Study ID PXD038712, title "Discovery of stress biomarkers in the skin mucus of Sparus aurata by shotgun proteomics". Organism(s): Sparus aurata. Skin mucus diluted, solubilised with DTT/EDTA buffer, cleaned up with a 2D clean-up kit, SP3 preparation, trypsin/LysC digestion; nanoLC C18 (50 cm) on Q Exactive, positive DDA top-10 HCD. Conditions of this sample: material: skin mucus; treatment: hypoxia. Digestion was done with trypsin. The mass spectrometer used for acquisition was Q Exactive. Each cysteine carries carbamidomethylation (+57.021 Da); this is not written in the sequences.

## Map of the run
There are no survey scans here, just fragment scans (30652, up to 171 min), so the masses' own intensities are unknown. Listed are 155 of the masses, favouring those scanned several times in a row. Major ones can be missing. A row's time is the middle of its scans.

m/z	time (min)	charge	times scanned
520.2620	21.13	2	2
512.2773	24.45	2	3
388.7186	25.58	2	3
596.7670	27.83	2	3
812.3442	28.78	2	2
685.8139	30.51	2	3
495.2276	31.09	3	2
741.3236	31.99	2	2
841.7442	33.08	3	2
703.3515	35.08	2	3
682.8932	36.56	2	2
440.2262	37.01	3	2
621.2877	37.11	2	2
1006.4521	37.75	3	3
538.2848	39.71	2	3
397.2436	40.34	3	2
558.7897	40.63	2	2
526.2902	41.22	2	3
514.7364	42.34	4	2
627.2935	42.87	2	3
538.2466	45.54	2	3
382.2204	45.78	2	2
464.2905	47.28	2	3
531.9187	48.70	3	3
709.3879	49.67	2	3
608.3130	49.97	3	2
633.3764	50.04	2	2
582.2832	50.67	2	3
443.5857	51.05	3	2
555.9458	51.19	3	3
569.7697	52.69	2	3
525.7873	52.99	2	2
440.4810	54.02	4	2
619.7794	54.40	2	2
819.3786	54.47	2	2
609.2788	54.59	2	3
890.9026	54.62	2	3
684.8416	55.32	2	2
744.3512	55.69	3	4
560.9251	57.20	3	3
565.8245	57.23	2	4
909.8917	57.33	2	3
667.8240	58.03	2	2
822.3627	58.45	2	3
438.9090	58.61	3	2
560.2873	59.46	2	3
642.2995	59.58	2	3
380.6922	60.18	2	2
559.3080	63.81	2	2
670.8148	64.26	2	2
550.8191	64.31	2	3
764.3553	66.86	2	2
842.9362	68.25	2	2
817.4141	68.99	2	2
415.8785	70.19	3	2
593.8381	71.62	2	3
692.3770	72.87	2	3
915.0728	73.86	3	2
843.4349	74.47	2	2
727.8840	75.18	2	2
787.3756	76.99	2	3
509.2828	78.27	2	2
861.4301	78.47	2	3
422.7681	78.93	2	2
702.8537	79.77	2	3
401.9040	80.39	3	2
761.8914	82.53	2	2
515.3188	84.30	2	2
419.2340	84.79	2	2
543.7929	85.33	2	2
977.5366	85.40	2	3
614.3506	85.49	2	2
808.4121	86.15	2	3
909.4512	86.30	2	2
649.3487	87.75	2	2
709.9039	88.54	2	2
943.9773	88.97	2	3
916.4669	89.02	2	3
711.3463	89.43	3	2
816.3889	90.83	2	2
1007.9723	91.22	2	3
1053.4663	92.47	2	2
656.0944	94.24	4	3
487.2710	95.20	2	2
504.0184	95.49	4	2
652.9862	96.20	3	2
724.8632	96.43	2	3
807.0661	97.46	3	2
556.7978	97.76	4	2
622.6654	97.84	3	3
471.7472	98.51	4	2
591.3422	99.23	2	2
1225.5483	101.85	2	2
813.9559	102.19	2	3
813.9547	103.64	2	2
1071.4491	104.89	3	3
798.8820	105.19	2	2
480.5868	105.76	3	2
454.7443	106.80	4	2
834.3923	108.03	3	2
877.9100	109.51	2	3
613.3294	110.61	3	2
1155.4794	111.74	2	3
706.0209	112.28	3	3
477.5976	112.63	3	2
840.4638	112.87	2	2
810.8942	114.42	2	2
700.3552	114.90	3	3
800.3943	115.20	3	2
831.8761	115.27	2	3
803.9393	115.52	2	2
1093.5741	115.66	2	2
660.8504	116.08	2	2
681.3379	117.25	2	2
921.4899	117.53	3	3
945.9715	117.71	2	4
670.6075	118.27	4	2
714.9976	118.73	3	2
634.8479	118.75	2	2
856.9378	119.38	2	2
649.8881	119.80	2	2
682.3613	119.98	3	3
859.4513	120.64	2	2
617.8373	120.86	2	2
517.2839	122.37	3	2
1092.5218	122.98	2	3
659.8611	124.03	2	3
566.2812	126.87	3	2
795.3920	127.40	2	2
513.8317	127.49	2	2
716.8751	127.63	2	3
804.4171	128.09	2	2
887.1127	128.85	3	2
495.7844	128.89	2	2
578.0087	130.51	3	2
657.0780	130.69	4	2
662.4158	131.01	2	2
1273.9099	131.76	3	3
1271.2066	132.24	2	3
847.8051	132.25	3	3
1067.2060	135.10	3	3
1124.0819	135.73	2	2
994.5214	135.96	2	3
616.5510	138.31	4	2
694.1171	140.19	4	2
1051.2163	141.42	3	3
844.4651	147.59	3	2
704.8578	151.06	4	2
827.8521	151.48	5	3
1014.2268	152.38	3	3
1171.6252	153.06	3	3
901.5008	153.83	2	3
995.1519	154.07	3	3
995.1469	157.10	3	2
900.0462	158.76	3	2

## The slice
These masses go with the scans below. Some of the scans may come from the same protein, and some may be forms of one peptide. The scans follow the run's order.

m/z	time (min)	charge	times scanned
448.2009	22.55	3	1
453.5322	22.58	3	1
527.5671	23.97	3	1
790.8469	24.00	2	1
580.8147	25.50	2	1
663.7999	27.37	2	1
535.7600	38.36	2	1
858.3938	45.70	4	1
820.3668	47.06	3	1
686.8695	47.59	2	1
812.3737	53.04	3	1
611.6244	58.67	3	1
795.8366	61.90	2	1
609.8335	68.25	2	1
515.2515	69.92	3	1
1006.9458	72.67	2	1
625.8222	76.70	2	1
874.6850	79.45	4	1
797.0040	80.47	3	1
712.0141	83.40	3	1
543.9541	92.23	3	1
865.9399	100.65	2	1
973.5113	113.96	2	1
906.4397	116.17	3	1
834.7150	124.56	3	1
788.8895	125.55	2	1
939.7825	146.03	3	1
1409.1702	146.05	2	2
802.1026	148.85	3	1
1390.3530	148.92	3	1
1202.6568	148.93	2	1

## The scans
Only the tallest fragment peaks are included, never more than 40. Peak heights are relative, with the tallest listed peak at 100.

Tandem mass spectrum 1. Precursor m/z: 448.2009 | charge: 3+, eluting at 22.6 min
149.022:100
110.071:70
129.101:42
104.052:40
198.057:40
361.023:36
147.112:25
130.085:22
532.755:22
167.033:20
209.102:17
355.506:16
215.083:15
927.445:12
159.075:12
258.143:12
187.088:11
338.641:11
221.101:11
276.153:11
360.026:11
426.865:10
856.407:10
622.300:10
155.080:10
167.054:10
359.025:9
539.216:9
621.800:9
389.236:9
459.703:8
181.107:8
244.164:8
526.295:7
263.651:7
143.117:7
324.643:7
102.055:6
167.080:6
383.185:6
Marked peaks: 102.055 = immonium E, 104.052 = immonium M, 110.071 = immonium H, 129.101 = y1-H2O, 130.085 = y1-NH3, 147.112 = y1, 215.083 = b2-CH4SO, 258.143 = y2-H2O, 263.651 = y4^2, 276.153 = y2, 355.506 = y9^3, 389.236 = y3, 426.865 = precursor-CH4SO^3, 526.295 = y4, 532.755 = y9^2, 856.407 = y7, 927.445 = y8
Match: MM(+15.99)HASQDHLEK
Estimated probability: 0.65
Lower-ranked matches: M(+15.99)MHASQDHLEK - 0.35

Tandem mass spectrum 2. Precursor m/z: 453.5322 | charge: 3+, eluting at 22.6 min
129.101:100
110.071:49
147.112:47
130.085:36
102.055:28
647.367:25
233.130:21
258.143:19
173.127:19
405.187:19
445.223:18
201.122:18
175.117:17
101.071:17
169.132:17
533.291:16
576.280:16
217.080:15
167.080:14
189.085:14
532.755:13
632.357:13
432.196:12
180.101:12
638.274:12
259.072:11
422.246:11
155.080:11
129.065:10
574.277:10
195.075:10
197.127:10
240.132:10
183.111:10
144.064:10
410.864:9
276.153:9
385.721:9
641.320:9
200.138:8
Marked peaks: 101.071 = immonium Q, 102.055 = immonium E, 110.071 = immonium H, 129.101 = y1-H2O, 130.085 = y1-NH3, 147.112 = y1, 258.143 = y2-H2O, 276.153 = y2, 532.755 = y9^2, 641.320 = y5
Match: M(+15.99)M(+15.99)HASQDHLEK
Estimated probability: 0.90

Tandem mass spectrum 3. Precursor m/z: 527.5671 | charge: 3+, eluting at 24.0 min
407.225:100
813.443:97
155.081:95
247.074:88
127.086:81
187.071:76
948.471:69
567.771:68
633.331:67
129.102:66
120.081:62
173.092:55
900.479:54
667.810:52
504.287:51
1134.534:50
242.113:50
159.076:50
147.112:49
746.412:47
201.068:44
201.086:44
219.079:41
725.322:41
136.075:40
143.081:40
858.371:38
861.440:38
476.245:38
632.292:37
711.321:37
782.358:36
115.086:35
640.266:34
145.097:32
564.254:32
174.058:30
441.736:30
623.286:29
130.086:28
Marked peaks: 129.102 = y1-H2O, 130.086 = y1-NH3, 147.112 = y1, 219.079 = a2, 247.074 = b2, 504.287 = y4, 567.771 = y10^2, 623.286 = y11-H2O^2, 632.292 = y11^2, 633.331 = y5, 667.810 = y12^2, 725.322 = y13^2, 746.412 = y6, 861.440 = y7, 948.471 = y8, 1134.534 = y10
Match: MDAEGESDLENSRK
Estimated probability: 0.99

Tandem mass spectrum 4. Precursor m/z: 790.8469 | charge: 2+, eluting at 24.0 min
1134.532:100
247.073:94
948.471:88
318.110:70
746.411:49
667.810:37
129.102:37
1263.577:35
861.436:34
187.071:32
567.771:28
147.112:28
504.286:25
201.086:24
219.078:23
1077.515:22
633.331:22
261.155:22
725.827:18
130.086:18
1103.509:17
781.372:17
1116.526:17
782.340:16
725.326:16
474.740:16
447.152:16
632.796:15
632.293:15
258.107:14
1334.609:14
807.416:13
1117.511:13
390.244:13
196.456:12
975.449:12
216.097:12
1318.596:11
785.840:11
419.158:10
The same neutral mass as scan 3, at another charge and at about the same time. The peaks in common include that scan's y6, y7, y8, y10, y10^2, y11^2, y12^2 and y13^2.
Marked peaks: 129.102 = y1-H2O, 130.086 = y1-NH3, 147.112 = y1, 187.071 = internal DA, 201.086 = internal AE, 219.078 = a2, 247.073 = b2, 258.107 = internal AEG, 318.110 = b3, 390.244 = y3, 419.158 = a4, 447.152 = b4, 474.740 = y8^2, 504.286 = y4, 567.771 = y10^2, 632.293 = y11^2, 632.796 = y11^2 isotope, 633.331 = y5, 667.810 = y12^2, 725.326 = y13^2, 725.827 = y13^2 isotope, 746.411 = y6, 861.436 = y7, 948.471 = y8, 1077.515 = y9, 1116.526 = y10-H2O, 1117.511 = y10-NH3, 1134.532 = y10, 1263.577 = y11, 1334.609 = y12
Match: MDAEGESDLENSRK
Estimated probability: 0.99

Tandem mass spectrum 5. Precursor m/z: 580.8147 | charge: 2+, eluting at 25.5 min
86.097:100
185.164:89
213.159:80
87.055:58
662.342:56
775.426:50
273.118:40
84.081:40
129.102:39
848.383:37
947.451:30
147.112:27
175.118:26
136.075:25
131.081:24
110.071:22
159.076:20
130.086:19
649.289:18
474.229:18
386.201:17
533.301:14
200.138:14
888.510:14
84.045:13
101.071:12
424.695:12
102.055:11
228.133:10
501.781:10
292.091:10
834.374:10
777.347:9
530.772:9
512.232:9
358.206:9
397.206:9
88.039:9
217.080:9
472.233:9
Marked peaks: 84.045 = immonium E-H2O, 84.081 = immonium K-NH3, 86.097 = immonium L/I, 87.055 = immonium N, 102.055 = immonium E, 131.081 = a2, 159.076 = b2, 175.118 = y1, 273.118 = b3, 358.206 = a4, 386.201 = b4, 501.781 = y8^2, 533.301 = y4, 662.342 = y5, 775.426 = y6, 888.510 = y7
Match: SANLIEETKR
Estimated probability: 0.95
Probable second peptide in the scan: VLVAQHDSYK, 2+, precursor 580.31. Ions: 147.112 = y1, 213.159 = b2, 397.206 = y3, 512.232 = y4, 649.289 = y5, 777.347 = y6, 848.383 = y7, 947.451 = y8

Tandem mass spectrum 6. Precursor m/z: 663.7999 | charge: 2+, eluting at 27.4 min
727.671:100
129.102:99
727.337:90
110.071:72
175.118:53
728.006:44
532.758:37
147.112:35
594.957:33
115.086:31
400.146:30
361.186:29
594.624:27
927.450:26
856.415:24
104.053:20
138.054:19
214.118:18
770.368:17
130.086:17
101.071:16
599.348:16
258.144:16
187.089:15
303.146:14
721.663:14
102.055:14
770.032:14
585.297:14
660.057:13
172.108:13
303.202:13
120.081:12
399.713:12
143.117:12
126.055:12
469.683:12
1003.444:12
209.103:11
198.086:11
Marked peaks: 101.071 = immonium Q, 102.055 = immonium E, 104.053 = immonium M, 110.071 = immonium H, 129.102 = y1-H2O, 130.086 = y1-NH3, 147.112 = y1, 258.144 = y2-H2O, 400.146 = b3, 469.683 = b8^2, 532.758 = y9^2, 856.415 = y7, 927.450 = y8
Match: MMHASQDHLEK
Estimated probability: 0.99

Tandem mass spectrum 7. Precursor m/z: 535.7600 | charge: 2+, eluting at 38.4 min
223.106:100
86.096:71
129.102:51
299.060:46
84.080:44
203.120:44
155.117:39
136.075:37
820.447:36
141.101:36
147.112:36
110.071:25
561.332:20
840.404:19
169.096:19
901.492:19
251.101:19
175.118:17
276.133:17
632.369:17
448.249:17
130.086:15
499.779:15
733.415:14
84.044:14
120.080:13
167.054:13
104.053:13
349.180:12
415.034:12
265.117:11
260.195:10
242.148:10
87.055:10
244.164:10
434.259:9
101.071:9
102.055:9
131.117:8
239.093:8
Marked peaks: 84.044 = immonium E-H2O, 84.080 = immonium K-NH3, 86.096 = immonium L/I, 87.055 = immonium N, 102.055 = immonium E, 104.053 = immonium M, 129.102 = y1-H2O, 130.086 = y1-NH3, 136.075 = immonium Y, 147.112 = y1, 203.120 = a2, 260.195 = y2, 434.259 = y4, 840.404 = y7
Match: VMNYESSIK
Estimated probability: 0.90

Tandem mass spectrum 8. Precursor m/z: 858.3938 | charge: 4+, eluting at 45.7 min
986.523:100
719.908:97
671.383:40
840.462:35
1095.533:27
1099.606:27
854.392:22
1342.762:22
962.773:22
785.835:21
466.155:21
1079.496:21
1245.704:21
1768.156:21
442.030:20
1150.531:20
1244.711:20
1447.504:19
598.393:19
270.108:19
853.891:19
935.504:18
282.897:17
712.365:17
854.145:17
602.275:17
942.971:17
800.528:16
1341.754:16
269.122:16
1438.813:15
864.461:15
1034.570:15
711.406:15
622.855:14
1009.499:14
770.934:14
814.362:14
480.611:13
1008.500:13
Marked peaks: 269.122 = b3-H2O, 270.108 = b3-NH3, 622.855 = y11^2, 671.383 = y12^2, 719.908 = y13^2, 853.891 = precursor-H2O^4, 854.145 = precursor-NH3^4, 854.392 = precursor-NH3^4 isotope, 864.461 = y7, 935.504 = y8, 942.971 = y17^2, 1034.570 = y9, 1244.711 = y11, 1245.704 = y11 isotope, 1341.754 = y12, 1342.762 = y12 isotope, 1438.813 = y13
Match: QGTATSPSGGKGGDDDDDDDTPPPIVAPRPEHTK
Estimated probability: 0.60

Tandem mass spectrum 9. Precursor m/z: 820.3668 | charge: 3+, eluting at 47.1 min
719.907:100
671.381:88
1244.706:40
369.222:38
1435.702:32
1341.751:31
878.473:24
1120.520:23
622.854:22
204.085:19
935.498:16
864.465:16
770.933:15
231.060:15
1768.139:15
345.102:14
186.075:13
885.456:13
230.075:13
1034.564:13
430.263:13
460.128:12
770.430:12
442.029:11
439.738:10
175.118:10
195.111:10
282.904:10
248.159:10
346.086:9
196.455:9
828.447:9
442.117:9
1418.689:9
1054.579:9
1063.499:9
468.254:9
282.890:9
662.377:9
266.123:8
Marked peaks: 195.111 = internal PP, 230.075 = b3, 231.060 = internal DD, 248.159 = y2, 345.102 = b4, 346.086 = internal DDD, 442.117 = b5-H2O, 460.128 = b5, 468.254 = y8^2, 622.854 = y11^2, 662.377 = y12-H2O^2, 671.381 = y12^2, 719.907 = y13^2, 770.430 = y14^2, 770.933 = y14^2 isotope, 864.465 = y7, 885.456 = y16^2, 935.498 = y8, 1034.564 = y9, 1244.706 = y11, 1341.751 = y12
Match: GGDDDDDDDTPPPIVAPRPEHTK
Estimated probability: 0.99

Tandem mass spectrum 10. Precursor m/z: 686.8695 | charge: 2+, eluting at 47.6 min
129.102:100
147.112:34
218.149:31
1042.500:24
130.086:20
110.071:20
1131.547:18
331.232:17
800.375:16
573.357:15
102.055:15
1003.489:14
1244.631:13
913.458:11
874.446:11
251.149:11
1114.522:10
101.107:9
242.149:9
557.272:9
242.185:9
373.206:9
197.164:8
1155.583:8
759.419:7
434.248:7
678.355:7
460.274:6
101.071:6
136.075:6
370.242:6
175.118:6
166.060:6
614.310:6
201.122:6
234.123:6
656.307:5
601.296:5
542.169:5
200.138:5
Marked peaks: 101.071 = immonium Q, 101.107 = a1, 102.055 = immonium E, 129.102 = y1-H2O, 130.086 = y1-NH3, 147.112 = y1, 200.138 = y2-H2O, 201.122 = y2-NH3, 218.149 = y2, 242.149 = internal LQ, 242.185 = b2, 331.232 = y3, 370.242 = b3, 460.274 = y4, 557.272 = y10-H2O^2, 573.357 = y5, 614.310 = b5, 678.355 = precursor-NH3^2, 759.419 = y7, 800.375 = b7, 874.446 = y8, 913.458 = b8, 1003.489 = y9, 1042.500 = b9, 1114.522 = y10-NH3, 1131.547 = y10, 1155.583 = b10, 1244.631 = y11
Match: KLQEDADLELAK
Estimated probability: 0.99

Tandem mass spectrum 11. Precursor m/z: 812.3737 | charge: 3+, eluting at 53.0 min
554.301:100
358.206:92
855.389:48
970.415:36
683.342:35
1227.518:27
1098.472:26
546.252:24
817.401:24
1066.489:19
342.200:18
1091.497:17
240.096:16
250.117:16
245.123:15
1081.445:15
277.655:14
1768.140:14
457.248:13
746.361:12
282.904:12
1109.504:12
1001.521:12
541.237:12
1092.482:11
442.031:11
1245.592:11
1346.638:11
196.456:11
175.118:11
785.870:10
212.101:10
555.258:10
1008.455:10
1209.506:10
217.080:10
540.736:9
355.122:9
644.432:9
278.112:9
Marked peaks: 175.118 = y1, 217.080 = internal DT, 245.123 = b2, 277.655 = y5^2, 358.206 = b3, 457.248 = y4, 540.736 = y10-H2O^2, 541.237 = y10-H2O^2 isotope, 546.252 = b9-H2O^2, 554.301 = y5, 555.258 = b9^2, 683.342 = y6, 855.389 = y8, 970.415 = y9, 1008.455 = b8, 1081.445 = y10-NH3, 1091.497 = b9-H2O, 1092.482 = b9-NH3, 1098.472 = y10, 1109.504 = b9, 1209.506 = y11-H2O, 1227.518 = y11
Match: SR(+0.98)IKEDYDTVEQDGDEPGPQR
Estimated probability: 0.90

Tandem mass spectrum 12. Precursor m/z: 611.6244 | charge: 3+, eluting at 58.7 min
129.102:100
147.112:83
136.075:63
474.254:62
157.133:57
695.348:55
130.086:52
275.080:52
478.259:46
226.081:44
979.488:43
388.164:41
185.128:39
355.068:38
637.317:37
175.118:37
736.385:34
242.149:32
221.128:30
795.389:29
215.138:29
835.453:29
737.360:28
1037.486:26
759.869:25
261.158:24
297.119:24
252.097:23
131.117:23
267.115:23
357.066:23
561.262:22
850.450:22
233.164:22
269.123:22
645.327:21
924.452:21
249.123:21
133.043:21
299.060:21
Marked peaks: 129.102 = y1-H2O, 130.086 = y1-NH3, 133.043 = immonium C(cam), 147.112 = y1, 226.081 = b2-H2O, 297.119 = b3-H2O, 478.259 = y7^2, 645.327 = y5-NH3, 695.348 = y11^2, 759.869 = y12^2, 795.389 = y13^2
Match: ENAETFADHRECILK
Estimated probability: 0.90
Probable second peptide in the scan: CNLVVYPTEK, 2+, precursor 611.81. Ions: 275.080 = b2, 388.164 = b3, 474.254 = y4, 637.317 = y5, 736.385 = y6, 835.453 = y7

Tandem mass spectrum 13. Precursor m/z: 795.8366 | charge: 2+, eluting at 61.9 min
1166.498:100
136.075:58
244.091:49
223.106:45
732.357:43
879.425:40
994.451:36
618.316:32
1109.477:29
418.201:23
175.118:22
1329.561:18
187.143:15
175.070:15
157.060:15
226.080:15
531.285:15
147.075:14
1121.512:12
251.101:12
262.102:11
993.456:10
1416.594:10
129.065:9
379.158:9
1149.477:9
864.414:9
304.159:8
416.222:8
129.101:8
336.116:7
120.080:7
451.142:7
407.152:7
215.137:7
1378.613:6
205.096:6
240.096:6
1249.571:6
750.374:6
Marked peaks: 120.080 = immonium F, 136.075 = immonium Y, 147.075 = a2, 157.060 = b2-H2O, 175.070 = b2, 175.118 = y1, 223.106 = internal SY-CO, 244.091 = b3-H2O, 251.101 = internal SY, 262.102 = b3, 304.159 = y2, 336.116 = internal YGD, 407.152 = b4-H2O, 418.201 = y3, 451.142 = internal YGDD, 531.285 = y4, 618.316 = y5, 732.357 = y6, 879.425 = y7, 994.451 = y8, 1109.477 = y9, 1149.477 = y10-NH3, 1166.498 = y10, 1329.561 = y11, 1416.594 = y12
Match: SSSYGDDFNSLNER
Estimated probability: 0.99

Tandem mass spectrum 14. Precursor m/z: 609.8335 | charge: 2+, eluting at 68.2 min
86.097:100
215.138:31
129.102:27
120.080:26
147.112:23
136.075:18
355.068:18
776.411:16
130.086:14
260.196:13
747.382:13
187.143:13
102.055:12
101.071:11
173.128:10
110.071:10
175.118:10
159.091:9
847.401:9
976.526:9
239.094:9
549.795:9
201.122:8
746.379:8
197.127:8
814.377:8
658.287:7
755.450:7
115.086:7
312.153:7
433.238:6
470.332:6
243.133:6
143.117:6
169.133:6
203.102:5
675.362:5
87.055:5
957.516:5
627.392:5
Marked peaks: 86.097 = immonium L/I, 101.071 = immonium Q, 102.055 = a1, 129.102 = y1-H2O, 130.086 = y1-NH3, 147.112 = y1, 173.128 = internal LS-CO, 201.122 = internal LS, 215.138 = a2, 243.133 = b2, 312.153 = b3-H2O, 433.238 = y4, 675.362 = y6, 776.411 = y7, 976.526 = y9
Match: ELSITLESAQK
Estimated probability: 0.99
Probable second peptide in the scan: RGENSNVGFIQLNRPK, 3+, precursor 610.33. Ions: 627.392 = y5, 658.287 = b6, 755.450 = y6, 814.377 = b8

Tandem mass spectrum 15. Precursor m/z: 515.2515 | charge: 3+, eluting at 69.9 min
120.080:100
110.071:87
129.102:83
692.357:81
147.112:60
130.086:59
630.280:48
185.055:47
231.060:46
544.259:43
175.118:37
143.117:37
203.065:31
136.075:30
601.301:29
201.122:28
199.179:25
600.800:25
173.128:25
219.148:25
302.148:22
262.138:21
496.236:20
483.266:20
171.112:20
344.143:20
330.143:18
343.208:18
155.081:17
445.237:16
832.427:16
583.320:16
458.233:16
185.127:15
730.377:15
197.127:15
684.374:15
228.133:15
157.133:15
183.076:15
Marked peaks: 110.071 = immonium H, 120.080 = immonium F, 129.102 = y1-H2O, 130.086 = y1-NH3, 147.112 = y1, 197.127 = internal PV, 203.065 = a2, 228.133 = internal LN, 231.060 = b2, 262.138 = y2, 344.143 = b3, 496.236 = y4, 544.259 = y10^2, 600.800 = y11^2, 601.301 = y11^2 isotope, 692.357 = y6
Match: DDILNGSHPVSFDK
Estimated probability: 0.99

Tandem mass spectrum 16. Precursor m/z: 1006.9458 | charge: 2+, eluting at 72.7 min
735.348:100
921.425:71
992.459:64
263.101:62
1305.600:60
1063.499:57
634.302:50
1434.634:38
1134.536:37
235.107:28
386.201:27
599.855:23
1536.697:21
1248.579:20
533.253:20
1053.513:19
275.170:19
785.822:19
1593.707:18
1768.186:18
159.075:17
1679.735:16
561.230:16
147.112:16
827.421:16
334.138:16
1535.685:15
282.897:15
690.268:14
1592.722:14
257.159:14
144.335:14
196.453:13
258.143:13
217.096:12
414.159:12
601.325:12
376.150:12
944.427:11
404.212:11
Marked peaks: 147.112 = y1, 159.075 = internal AS, 235.107 = a2, 257.159 = y2-H2O, 258.143 = y2-NH3, 263.101 = b2, 275.170 = y2, 334.138 = b3, 386.201 = y3-H2O, 404.212 = y3, 533.253 = y4, 561.230 = b6-H2O, 634.302 = y5, 690.268 = b7-H2O, 735.348 = y6, 921.425 = y7, 992.459 = y8, 1063.499 = y9, 1134.536 = y10, 1248.579 = y11, 1305.600 = y12, 1434.634 = y13, 1535.685 = y14, 1536.697 = y14 isotope, 1592.722 = y15, 1679.735 = y16
Match: FDASGTEGNAAAWTTEEQK
Estimated probability: 0.99

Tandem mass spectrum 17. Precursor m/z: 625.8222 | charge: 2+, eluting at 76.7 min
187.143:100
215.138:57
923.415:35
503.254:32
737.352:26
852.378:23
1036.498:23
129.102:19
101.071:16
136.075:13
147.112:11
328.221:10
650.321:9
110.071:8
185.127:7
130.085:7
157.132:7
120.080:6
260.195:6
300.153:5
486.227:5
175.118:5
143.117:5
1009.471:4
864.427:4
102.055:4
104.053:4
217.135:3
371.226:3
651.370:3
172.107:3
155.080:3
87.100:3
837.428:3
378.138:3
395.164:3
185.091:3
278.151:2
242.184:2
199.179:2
Marked peaks: 120.080 = immonium F, 157.132 = internal LA-CO, 175.118 = y1, 185.091 = internal PS, 185.127 = internal LA, 187.143 = a2, 215.138 = b2, 300.153 = internal LAD, 328.221 = b3, 486.227 = y5-NH3, 503.254 = y5, 650.321 = y6, 737.352 = y7, 852.378 = y8, 923.415 = y9, 1036.498 = y10
Match: TLLADSFPSSGR
Estimated probability: 0.99

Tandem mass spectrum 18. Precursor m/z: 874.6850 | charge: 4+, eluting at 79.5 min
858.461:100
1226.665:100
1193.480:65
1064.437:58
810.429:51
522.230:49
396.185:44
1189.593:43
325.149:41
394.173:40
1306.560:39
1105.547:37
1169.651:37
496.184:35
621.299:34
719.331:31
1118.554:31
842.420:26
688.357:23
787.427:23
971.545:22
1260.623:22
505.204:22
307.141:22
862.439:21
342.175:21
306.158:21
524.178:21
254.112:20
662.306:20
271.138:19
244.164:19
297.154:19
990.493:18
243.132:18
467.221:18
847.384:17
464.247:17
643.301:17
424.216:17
Marked peaks: 254.112 = b3-NH3, 271.138 = b3, 307.141 = y2, 325.149 = b4-NH3, 342.175 = b4, 394.173 = y3, 396.185 = b5-NH3, 467.221 = b6-NH3, 505.204 = y4-NH3, 522.230 = y4, 621.299 = y5, 862.439 = y7, 990.493 = y8, 1118.554 = y9, 1189.593 = y10, 1260.623 = y11
Match: QAAAAATQTIAAAQHAASSNRN(+0.98)QAAQQQLVQSCK via the M+1 peak
Estimated probability: 0.35
Lower-ranked matches: QAAAAATQTIAAAQHAASSN(+0.98)RNQAAQQQLVQSCK via the M+1 peak - 0.30; QAAAAATQTIAAAQ(+0.98)HAASSNRNQAAQQQLVQSCK via the M+1 peak - 0.05; QAAAAATQTIAAAQHAASSNRNQAAQQQLVQSCK via the M+2 peak - 0.05

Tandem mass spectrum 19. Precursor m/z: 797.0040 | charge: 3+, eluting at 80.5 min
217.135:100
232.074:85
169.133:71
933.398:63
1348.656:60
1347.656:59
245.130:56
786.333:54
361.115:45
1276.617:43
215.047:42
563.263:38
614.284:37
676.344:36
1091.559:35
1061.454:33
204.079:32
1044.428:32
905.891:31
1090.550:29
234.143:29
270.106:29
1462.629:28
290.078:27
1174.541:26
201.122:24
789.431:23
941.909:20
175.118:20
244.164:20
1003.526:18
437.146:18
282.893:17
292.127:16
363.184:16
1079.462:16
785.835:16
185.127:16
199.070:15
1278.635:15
Marked peaks: 204.079 = a2, 232.074 = b2, 234.143 = y2, 292.127 = internal AGY, 361.115 = b3, 363.184 = y3, 437.146 = internal CEF, 614.284 = y5, 786.333 = y7, 905.891 = y15^2, 933.398 = y8, 1044.428 = y9-NH3, 1061.454 = y9, 1079.462 = y18^2, 1174.541 = y10, 1462.629 = y12
Match: ACEFAGYQCQIQFGDHNESK
Estimated probability: 0.99
Probable second peptide in the scan: IMAGESDVIIAESEK, 2+, precursor 796.40. Ions: 245.130 = b2, 563.263 = y5, 676.344 = y6, 789.431 = y7, 1003.526 = y9, 1090.550 = y10, 1276.617 = y12, 1347.656 = y13

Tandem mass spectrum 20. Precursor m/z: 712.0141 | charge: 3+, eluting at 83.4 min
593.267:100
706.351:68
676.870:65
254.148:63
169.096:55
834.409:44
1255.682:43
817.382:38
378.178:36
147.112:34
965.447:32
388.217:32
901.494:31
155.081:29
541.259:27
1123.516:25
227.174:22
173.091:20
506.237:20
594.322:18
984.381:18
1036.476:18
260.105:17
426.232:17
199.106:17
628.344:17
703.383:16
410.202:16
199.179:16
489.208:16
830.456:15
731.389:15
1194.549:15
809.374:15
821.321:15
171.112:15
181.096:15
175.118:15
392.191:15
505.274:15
Marked peaks: 147.112 = y1, 155.081 = b2-H2O, 171.112 = internal PT-CO, 173.091 = b2, 181.096 = internal PT-H2O, 199.106 = internal PT, 254.148 = b3-H2O, 260.105 = internal MQ, 378.178 = y3, 426.232 = internal PTIN, 489.208 = y4-NH3, 506.237 = y4, 541.259 = internal PTIND, 593.267 = y5, 706.351 = y6, 817.382 = y7-NH3, 834.409 = y7, 965.447 = y8, 1036.476 = y9, 1123.516 = y10, 1194.549 = y11
Match: ATVPTINDQASAMQLSQCAK
Estimated probability: 0.99

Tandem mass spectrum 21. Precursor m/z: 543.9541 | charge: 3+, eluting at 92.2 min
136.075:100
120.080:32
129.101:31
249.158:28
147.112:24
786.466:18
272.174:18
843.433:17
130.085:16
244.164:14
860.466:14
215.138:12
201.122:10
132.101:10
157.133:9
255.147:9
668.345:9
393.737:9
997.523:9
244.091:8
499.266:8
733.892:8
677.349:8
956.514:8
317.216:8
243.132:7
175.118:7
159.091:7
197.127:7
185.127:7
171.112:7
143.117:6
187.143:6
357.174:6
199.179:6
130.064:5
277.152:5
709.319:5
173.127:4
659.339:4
Marked peaks: 129.101 = y1-H2O, 130.085 = y1-NH3, 136.075 = immonium Y, 143.117 = internal GL-CO, 147.112 = y1, 157.133 = internal AL-CO, 171.112 = internal GL, 185.127 = internal AL, 215.138 = internal LE-CO, 243.132 = internal LE, 244.091 = internal EN, 249.158 = a2, 277.152 = b2, 317.216 = y3, 357.174 = internal LEN, 499.266 = y9^2, 668.345 = y12-H2O^2, 677.349 = y12^2, 733.892 = y13^2, 843.433 = y8-NH3, 860.466 = y8, 997.523 = y9
Match: YLENLHTEALEGLK
Estimated probability: 0.90

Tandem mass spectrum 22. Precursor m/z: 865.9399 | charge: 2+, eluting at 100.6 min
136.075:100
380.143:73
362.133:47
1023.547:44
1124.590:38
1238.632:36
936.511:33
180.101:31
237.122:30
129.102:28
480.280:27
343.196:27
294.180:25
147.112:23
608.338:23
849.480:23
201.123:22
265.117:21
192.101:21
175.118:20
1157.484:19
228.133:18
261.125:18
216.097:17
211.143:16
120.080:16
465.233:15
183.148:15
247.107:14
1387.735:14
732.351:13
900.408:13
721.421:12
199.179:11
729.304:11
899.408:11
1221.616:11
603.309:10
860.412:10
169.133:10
Marked peaks: 120.080 = immonium F, 129.102 = y1-H2O, 136.075 = immonium Y, 147.112 = y1, 216.097 = internal NT, 228.133 = internal LN, 237.122 = a2, 247.107 = b2-H2O, 265.117 = b2, 294.180 = y2, 362.133 = b3-H2O, 380.143 = b3, 480.280 = y4, 608.338 = y5, 721.421 = y6, 849.480 = y8, 936.511 = y9, 1023.547 = y10, 1124.590 = y11, 1221.616 = y12-NH3, 1238.632 = y12
Match: YTDLNTSSGAIQSVFK
Estimated probability: 0.90

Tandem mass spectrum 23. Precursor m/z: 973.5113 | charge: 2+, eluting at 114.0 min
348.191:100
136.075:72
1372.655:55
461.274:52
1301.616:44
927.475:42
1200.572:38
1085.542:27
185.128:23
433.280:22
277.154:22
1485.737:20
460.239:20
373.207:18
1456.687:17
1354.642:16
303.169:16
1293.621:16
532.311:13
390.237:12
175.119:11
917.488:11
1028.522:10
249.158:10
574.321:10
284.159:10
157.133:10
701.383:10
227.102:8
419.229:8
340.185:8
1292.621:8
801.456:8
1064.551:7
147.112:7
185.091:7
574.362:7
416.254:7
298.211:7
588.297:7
Marked peaks: 136.075 = immonium Y, 147.112 = y1, 157.133 = a2, 185.091 = internal SP, 185.128 = b2, 227.102 = internal PE, 249.158 = internal LY-CO, 277.154 = internal LY, 298.211 = internal LIA, 340.185 = internal PEL, 348.191 = b3, 373.207 = y3, 390.237 = internal LYL, 433.280 = a4, 460.239 = y4, 461.274 = b4, 574.362 = b5, 588.297 = y5, 701.383 = y6, 927.475 = y8, 1028.522 = y9, 1085.542 = y10, 1200.572 = y11, 1301.616 = y12, 1354.642 = y13-H2O, 1372.655 = y13, 1485.737 = y14
Match: ALYLIATN(+0.98)GTPELQSPEK
Estimated probability: 0.99

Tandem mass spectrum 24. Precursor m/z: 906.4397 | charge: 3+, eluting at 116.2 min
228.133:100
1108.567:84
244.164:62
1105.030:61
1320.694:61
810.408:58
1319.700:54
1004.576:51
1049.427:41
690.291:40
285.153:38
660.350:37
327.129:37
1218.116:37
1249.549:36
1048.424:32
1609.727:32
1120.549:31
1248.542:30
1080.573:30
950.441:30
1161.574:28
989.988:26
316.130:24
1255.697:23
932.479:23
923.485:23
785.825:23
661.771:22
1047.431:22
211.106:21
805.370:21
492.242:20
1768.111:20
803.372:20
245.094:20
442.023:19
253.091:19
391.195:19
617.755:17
Marked peaks: 244.164 = y2, 327.129 = internal PND, 690.291 = y6, 803.372 = y7, 805.370 = y14^2, 810.408 = b7, 923.485 = b8, 950.441 = y8, 1080.573 = a10, 1108.567 = b10, 1120.549 = y10, 1609.727 = y14
Match: ERVPEAQLGQPNDYGLFLSDEDPK
Estimated probability: 0.90

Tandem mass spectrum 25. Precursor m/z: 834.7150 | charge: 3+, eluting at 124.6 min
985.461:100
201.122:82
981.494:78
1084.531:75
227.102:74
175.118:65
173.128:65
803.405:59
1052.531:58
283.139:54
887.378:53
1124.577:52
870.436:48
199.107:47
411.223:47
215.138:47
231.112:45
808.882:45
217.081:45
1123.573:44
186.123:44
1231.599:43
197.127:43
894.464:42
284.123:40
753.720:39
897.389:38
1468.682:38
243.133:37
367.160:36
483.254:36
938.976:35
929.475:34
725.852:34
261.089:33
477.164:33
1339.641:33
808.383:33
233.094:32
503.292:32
Marked peaks: 233.094 = a2, 261.089 = b2, 284.123 = internal PEG, 411.223 = internal PALE, 477.164 = b4, 808.383 = y14^2, 808.882 = y14^2 isotope, 870.436 = y7, 887.378 = b8, 985.461 = y8, 1084.531 = y9, 1231.599 = y10
Match: MEDTPALEPEGTFVDYQTTMVK
Estimated probability: 0.90

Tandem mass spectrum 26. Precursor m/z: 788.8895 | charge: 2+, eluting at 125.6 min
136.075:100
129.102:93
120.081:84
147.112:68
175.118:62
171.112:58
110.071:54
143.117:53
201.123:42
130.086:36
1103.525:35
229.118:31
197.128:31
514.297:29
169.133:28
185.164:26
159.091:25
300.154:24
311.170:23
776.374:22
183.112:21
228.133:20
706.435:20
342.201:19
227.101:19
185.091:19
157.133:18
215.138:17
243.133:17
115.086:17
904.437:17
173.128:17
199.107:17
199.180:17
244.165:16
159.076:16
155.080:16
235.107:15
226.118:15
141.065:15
Marked peaks: none
Match: no reliable match

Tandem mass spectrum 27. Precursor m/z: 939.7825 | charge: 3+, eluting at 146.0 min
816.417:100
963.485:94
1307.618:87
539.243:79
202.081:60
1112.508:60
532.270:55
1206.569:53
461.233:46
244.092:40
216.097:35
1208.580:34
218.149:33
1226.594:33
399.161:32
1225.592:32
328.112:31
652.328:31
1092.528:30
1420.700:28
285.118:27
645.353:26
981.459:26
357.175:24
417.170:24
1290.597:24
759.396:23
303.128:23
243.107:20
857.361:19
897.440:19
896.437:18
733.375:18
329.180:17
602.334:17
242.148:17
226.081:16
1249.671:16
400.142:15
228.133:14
Marked peaks: 202.081 = b2, 216.097 = internal NT, 218.149 = y2, 226.081 = internal NE-H2O, 228.133 = internal NL, 242.148 = internal QL, 243.107 = internal NQ, 244.092 = internal NE, 285.118 = b3-H2O, 303.128 = b3, 328.112 = internal PDD, 329.180 = y3-H2O, 399.161 = b4-H2O, 400.142 = b4-NH3, 417.170 = b4, 461.233 = y4, 532.270 = y5, 645.353 = y6, 759.396 = y7, 816.417 = y8, 857.361 = b8, 963.485 = y9, 1092.528 = y10, 1206.569 = y11, 1290.597 = y12-NH3, 1307.618 = y12, 1420.700 = y13
Match: SNTNPDDLGGLANQLTNEFGNLANEAK
Estimated probability: 0.99

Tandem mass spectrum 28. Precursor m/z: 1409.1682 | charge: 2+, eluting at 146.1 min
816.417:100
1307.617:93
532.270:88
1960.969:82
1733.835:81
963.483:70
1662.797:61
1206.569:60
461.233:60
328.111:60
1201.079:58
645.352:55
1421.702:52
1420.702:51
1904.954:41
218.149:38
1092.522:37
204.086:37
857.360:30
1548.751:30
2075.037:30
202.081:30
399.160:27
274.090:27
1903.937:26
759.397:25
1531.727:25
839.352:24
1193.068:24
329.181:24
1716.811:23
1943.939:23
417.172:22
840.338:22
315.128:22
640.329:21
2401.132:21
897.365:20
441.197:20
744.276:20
Same neutral mass as scan 27, in a different charge state and at about the same time. The peaks in common include scan 27's y6, y7, y8, y9, y10, y11, y12 and y13.
Marked peaks: 202.081 = b2, 218.149 = y2, 315.128 = internal ANE, 328.111 = internal PDD, 329.181 = y3-H2O, 399.160 = b4-H2O, 417.172 = b4, 441.197 = internal PDDL, 461.233 = y4, 532.270 = y5, 645.352 = y6, 744.276 = b7, 759.397 = y7, 816.417 = y8, 839.352 = b8-H2O, 840.338 = b8-NH3, 857.360 = b8, 963.483 = y9, 1092.522 = y10, 1201.079 = y23^2, 1206.569 = y11, 1307.617 = y12, 1420.702 = y13, 1421.702 = y13 isotope, 1531.727 = y14-NH3, 1548.751 = y14, 1662.797 = y15, 1716.811 = y16-NH3, 1733.835 = y16, 1903.937 = y18, 1904.954 = y18 isotope, 1943.939 = y19-NH3, 1960.969 = y19, 2401.132 = y23
Match: SNTNPDDLGGLANQLTNEFGNLANEAK
Estimated probability: 0.99

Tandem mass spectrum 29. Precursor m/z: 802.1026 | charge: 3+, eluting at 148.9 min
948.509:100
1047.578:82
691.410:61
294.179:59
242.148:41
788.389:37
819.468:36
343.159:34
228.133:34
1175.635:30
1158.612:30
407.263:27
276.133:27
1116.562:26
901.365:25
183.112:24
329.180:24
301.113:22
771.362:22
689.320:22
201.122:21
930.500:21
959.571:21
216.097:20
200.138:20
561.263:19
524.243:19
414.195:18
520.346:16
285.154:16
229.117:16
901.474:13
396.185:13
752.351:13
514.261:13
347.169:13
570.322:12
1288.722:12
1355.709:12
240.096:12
Marked peaks: 183.112 = internal LS-H2O, 200.138 = a2, 201.122 = internal LS, 216.097 = internal SGA, 228.133 = b2, 229.117 = internal VE, 242.148 = internal LQ, 276.133 = internal FQ, 285.154 = internal GNL, 294.179 = y2, 301.113 = internal NDA, 329.180 = internal LSGA, 343.159 = b3, 347.169 = internal AFQ, 396.185 = b4-H2O, 407.263 = y3, 414.195 = b4, 520.346 = y4, 561.263 = b5, 689.320 = b6, 691.410 = y6, 771.362 = b7-NH3, 788.389 = b7, 819.468 = y7, 901.474 = b8, 930.500 = y8-H2O, 948.509 = y8, 1047.578 = y9, 1116.562 = b11, 1158.612 = y10-NH3, 1175.635 = y10, 1288.722 = y11
Match: LNDAFQVLSGALQVEQGNLLFK
Estimated probability: 0.99

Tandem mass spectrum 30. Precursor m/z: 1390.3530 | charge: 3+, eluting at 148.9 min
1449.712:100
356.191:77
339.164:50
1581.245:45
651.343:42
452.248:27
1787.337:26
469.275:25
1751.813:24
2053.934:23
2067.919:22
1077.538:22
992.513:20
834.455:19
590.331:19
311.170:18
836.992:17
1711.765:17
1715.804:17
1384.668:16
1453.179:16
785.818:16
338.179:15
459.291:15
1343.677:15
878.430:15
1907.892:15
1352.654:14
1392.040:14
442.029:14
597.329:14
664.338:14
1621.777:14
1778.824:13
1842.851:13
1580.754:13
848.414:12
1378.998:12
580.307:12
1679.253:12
Marked peaks: 338.179 = b3-H2O, 339.164 = b3-NH3, 356.191 = b3, 452.248 = b4-NH3, 459.291 = y4, 469.275 = b4, 580.307 = b5-NH3, 590.331 = y5, 597.329 = b5, 651.343 = b6-NH3, 834.455 = y7, 992.513 = b10-NH3, 1077.538 = y9, 1352.654 = y11, 1384.668 = precursor-NH3^3, 1449.712 = y12, 1580.754 = y29^2, 1581.245 = y29^2 isotope, 1621.777 = y30-NH3^2, 1715.804 = y32^2, 2067.919 = y18
Match: QNLLQAAGNVGQASGELLSHIGETDTDPQFQDMLMQLAK
Estimated probability: 0.90

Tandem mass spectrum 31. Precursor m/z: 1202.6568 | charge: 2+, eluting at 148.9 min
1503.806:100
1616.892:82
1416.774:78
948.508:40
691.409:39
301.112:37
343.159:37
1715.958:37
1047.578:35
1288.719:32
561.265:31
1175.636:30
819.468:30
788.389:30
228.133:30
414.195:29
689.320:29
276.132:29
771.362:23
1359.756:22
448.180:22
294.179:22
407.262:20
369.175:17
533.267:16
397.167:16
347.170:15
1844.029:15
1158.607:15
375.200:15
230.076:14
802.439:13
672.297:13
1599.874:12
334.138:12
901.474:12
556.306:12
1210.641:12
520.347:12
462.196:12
Same neutral mass as scan 29, in a different charge state and at about the same time. Shared peaks include scan 29's y3, y4, y6, y7, y8, y9, y10 and y11.
Marked peaks: 228.133 = b2, 230.076 = internal ND, 276.132 = internal FQ, 294.179 = y2, 301.112 = internal NDA, 334.138 = internal DAF, 343.159 = b3, 347.170 = internal AFQ, 375.200 = internal FQV, 397.167 = b4-NH3, 407.262 = y3, 414.195 = b4, 448.180 = internal NDAF, 462.196 = internal DAFQ, 520.347 = y4, 533.267 = a5, 561.265 = b5, 672.297 = b6-NH3, 689.320 = b6, 691.409 = y6, 771.362 = b7-NH3, 788.389 = b7, 802.439 = y7-NH3, 819.468 = y7, 901.474 = b8, 948.508 = y8, 1047.578 = y9, 1158.607 = y10-NH3, 1175.636 = y10, 1288.719 = y11, 1359.756 = y12, 1416.774 = y13, 1503.806 = y14, 1599.874 = y15-NH3, 1616.892 = y15, 1715.958 = y16, 1844.029 = y17
Match: LNDAFQVLSGALQVEQGNLLFK
Estimated probability: 0.90

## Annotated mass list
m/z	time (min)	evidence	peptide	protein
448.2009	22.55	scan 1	MM(+15.99)HASQDHLEK (site uncertain)	Nucleoside diphosphate kinase (A0A671VSM6)
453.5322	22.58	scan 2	M(+15.99)M(+15.99)HASQDHLEK	Nucleoside diphosphate kinase (A0A671VSM6)
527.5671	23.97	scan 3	MDAEGESDLENSRK	TLN1
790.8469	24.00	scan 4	MDAEGESDLENSRK	TLN1
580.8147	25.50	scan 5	SANLIEETKR	TLN1
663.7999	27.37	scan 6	MMHASQDHLEK	Nucleoside diphosphate kinase (A0A671VSM6)
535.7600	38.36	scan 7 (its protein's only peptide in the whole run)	VMNYESSIK	Uncharacterized LOC115580777 (A0A671VUI5) (rests on one peptide)
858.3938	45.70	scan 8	QGTATSPSGGKGGDDDDDDDTPPPIVAPRPEHTK (uncertain)	PAK2, if the peptide is right
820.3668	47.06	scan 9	GGDDDDDDDTPPPIVAPRPEHTK	PAK2
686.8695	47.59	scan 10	KLQEDADLELAK	EIF3J
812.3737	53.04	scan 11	SR(+0.98)IKEDYDTVEQDGDEPGPQR	RBM8A
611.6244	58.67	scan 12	ENAETFADHRECILK	TLN1
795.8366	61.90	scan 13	SSSYGDDFNSLNER	MLKL
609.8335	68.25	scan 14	ELSITLESAQK	MLKL
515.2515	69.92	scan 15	DDILNGSHPVSFDK	TLN1
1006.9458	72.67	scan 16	FDASGTEGNAAAWTTEEQK	DNAJC2
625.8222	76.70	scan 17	TLLADSFPSSGR	TLN1
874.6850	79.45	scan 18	QAAAAATQTIAAAQHAASSNRN(+0.98)QAAQQQLVQSCK via the M+1 peak (only a guess)	TLN1, if the peptide is right
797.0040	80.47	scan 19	ACEFAGYQCQIQFGDHNESK	TLN1
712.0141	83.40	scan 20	ATVPTINDQASAMQLSQCAK	TLN1
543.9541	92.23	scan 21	YLENLHTEALEGLK	Proteoglycan 4-like (A0A671XEP0)
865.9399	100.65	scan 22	YTDLNTSSGAIQSVFK	MLKL
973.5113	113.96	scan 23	ALYLIATN(+0.98)GTPELQSPEK	PAK2
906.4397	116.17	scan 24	ERVPEAQLGQPNDYGLFLSDEDPK	TLN1
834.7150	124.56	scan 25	MEDTPALEPEGTFVDYQTTMVK	TLN1
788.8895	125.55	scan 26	unlabelled	-
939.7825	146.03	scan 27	SNTNPDDLGGLANQLTNEFGNLANEAK	TLN1
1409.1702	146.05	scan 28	SNTNPDDLGGLANQLTNEFGNLANEAK	TLN1
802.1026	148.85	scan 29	LNDAFQVLSGALQVEQGNLLFK	MLKL
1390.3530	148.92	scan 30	QNLLQAAGNVGQASGELLSHIGETDTDPQFQDMLMQLAK	TLN1
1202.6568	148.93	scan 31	LNDAFQVLSGALQVEQGNLLFK	MLKL

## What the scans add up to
- Scans 3, 4, 5, 12, 15, 17, 19, 20, 24, 25, 27, 28 and 30: 11 peptides of Talin 1 (TLN1, A0A671YKN7). These scans cover residues 34-57, 221-254, 635-673, 842-855, 1005-1024, 1161-1170, 1221-1232, 1809-1830, 1846-1872 and 1978-1992 of its 2514 residues. Scan 18 may belong here too.
- Scans 9 and 23: 2 peptides of non-specific serine/threonine protein kinase (PAK2, A0A671VCP9). These scans cover residues 176-198 and 455-472 of its 528 residues. Scan 8 may belong here too.
- Scans 13, 14, 22, 29 and 31: 4 peptides of Mixed lineage kinase domain like pseudokinase (MLKL, A0A671U353). These scans cover residues 61-71, 88-123 and 224-239 of its 469 residues.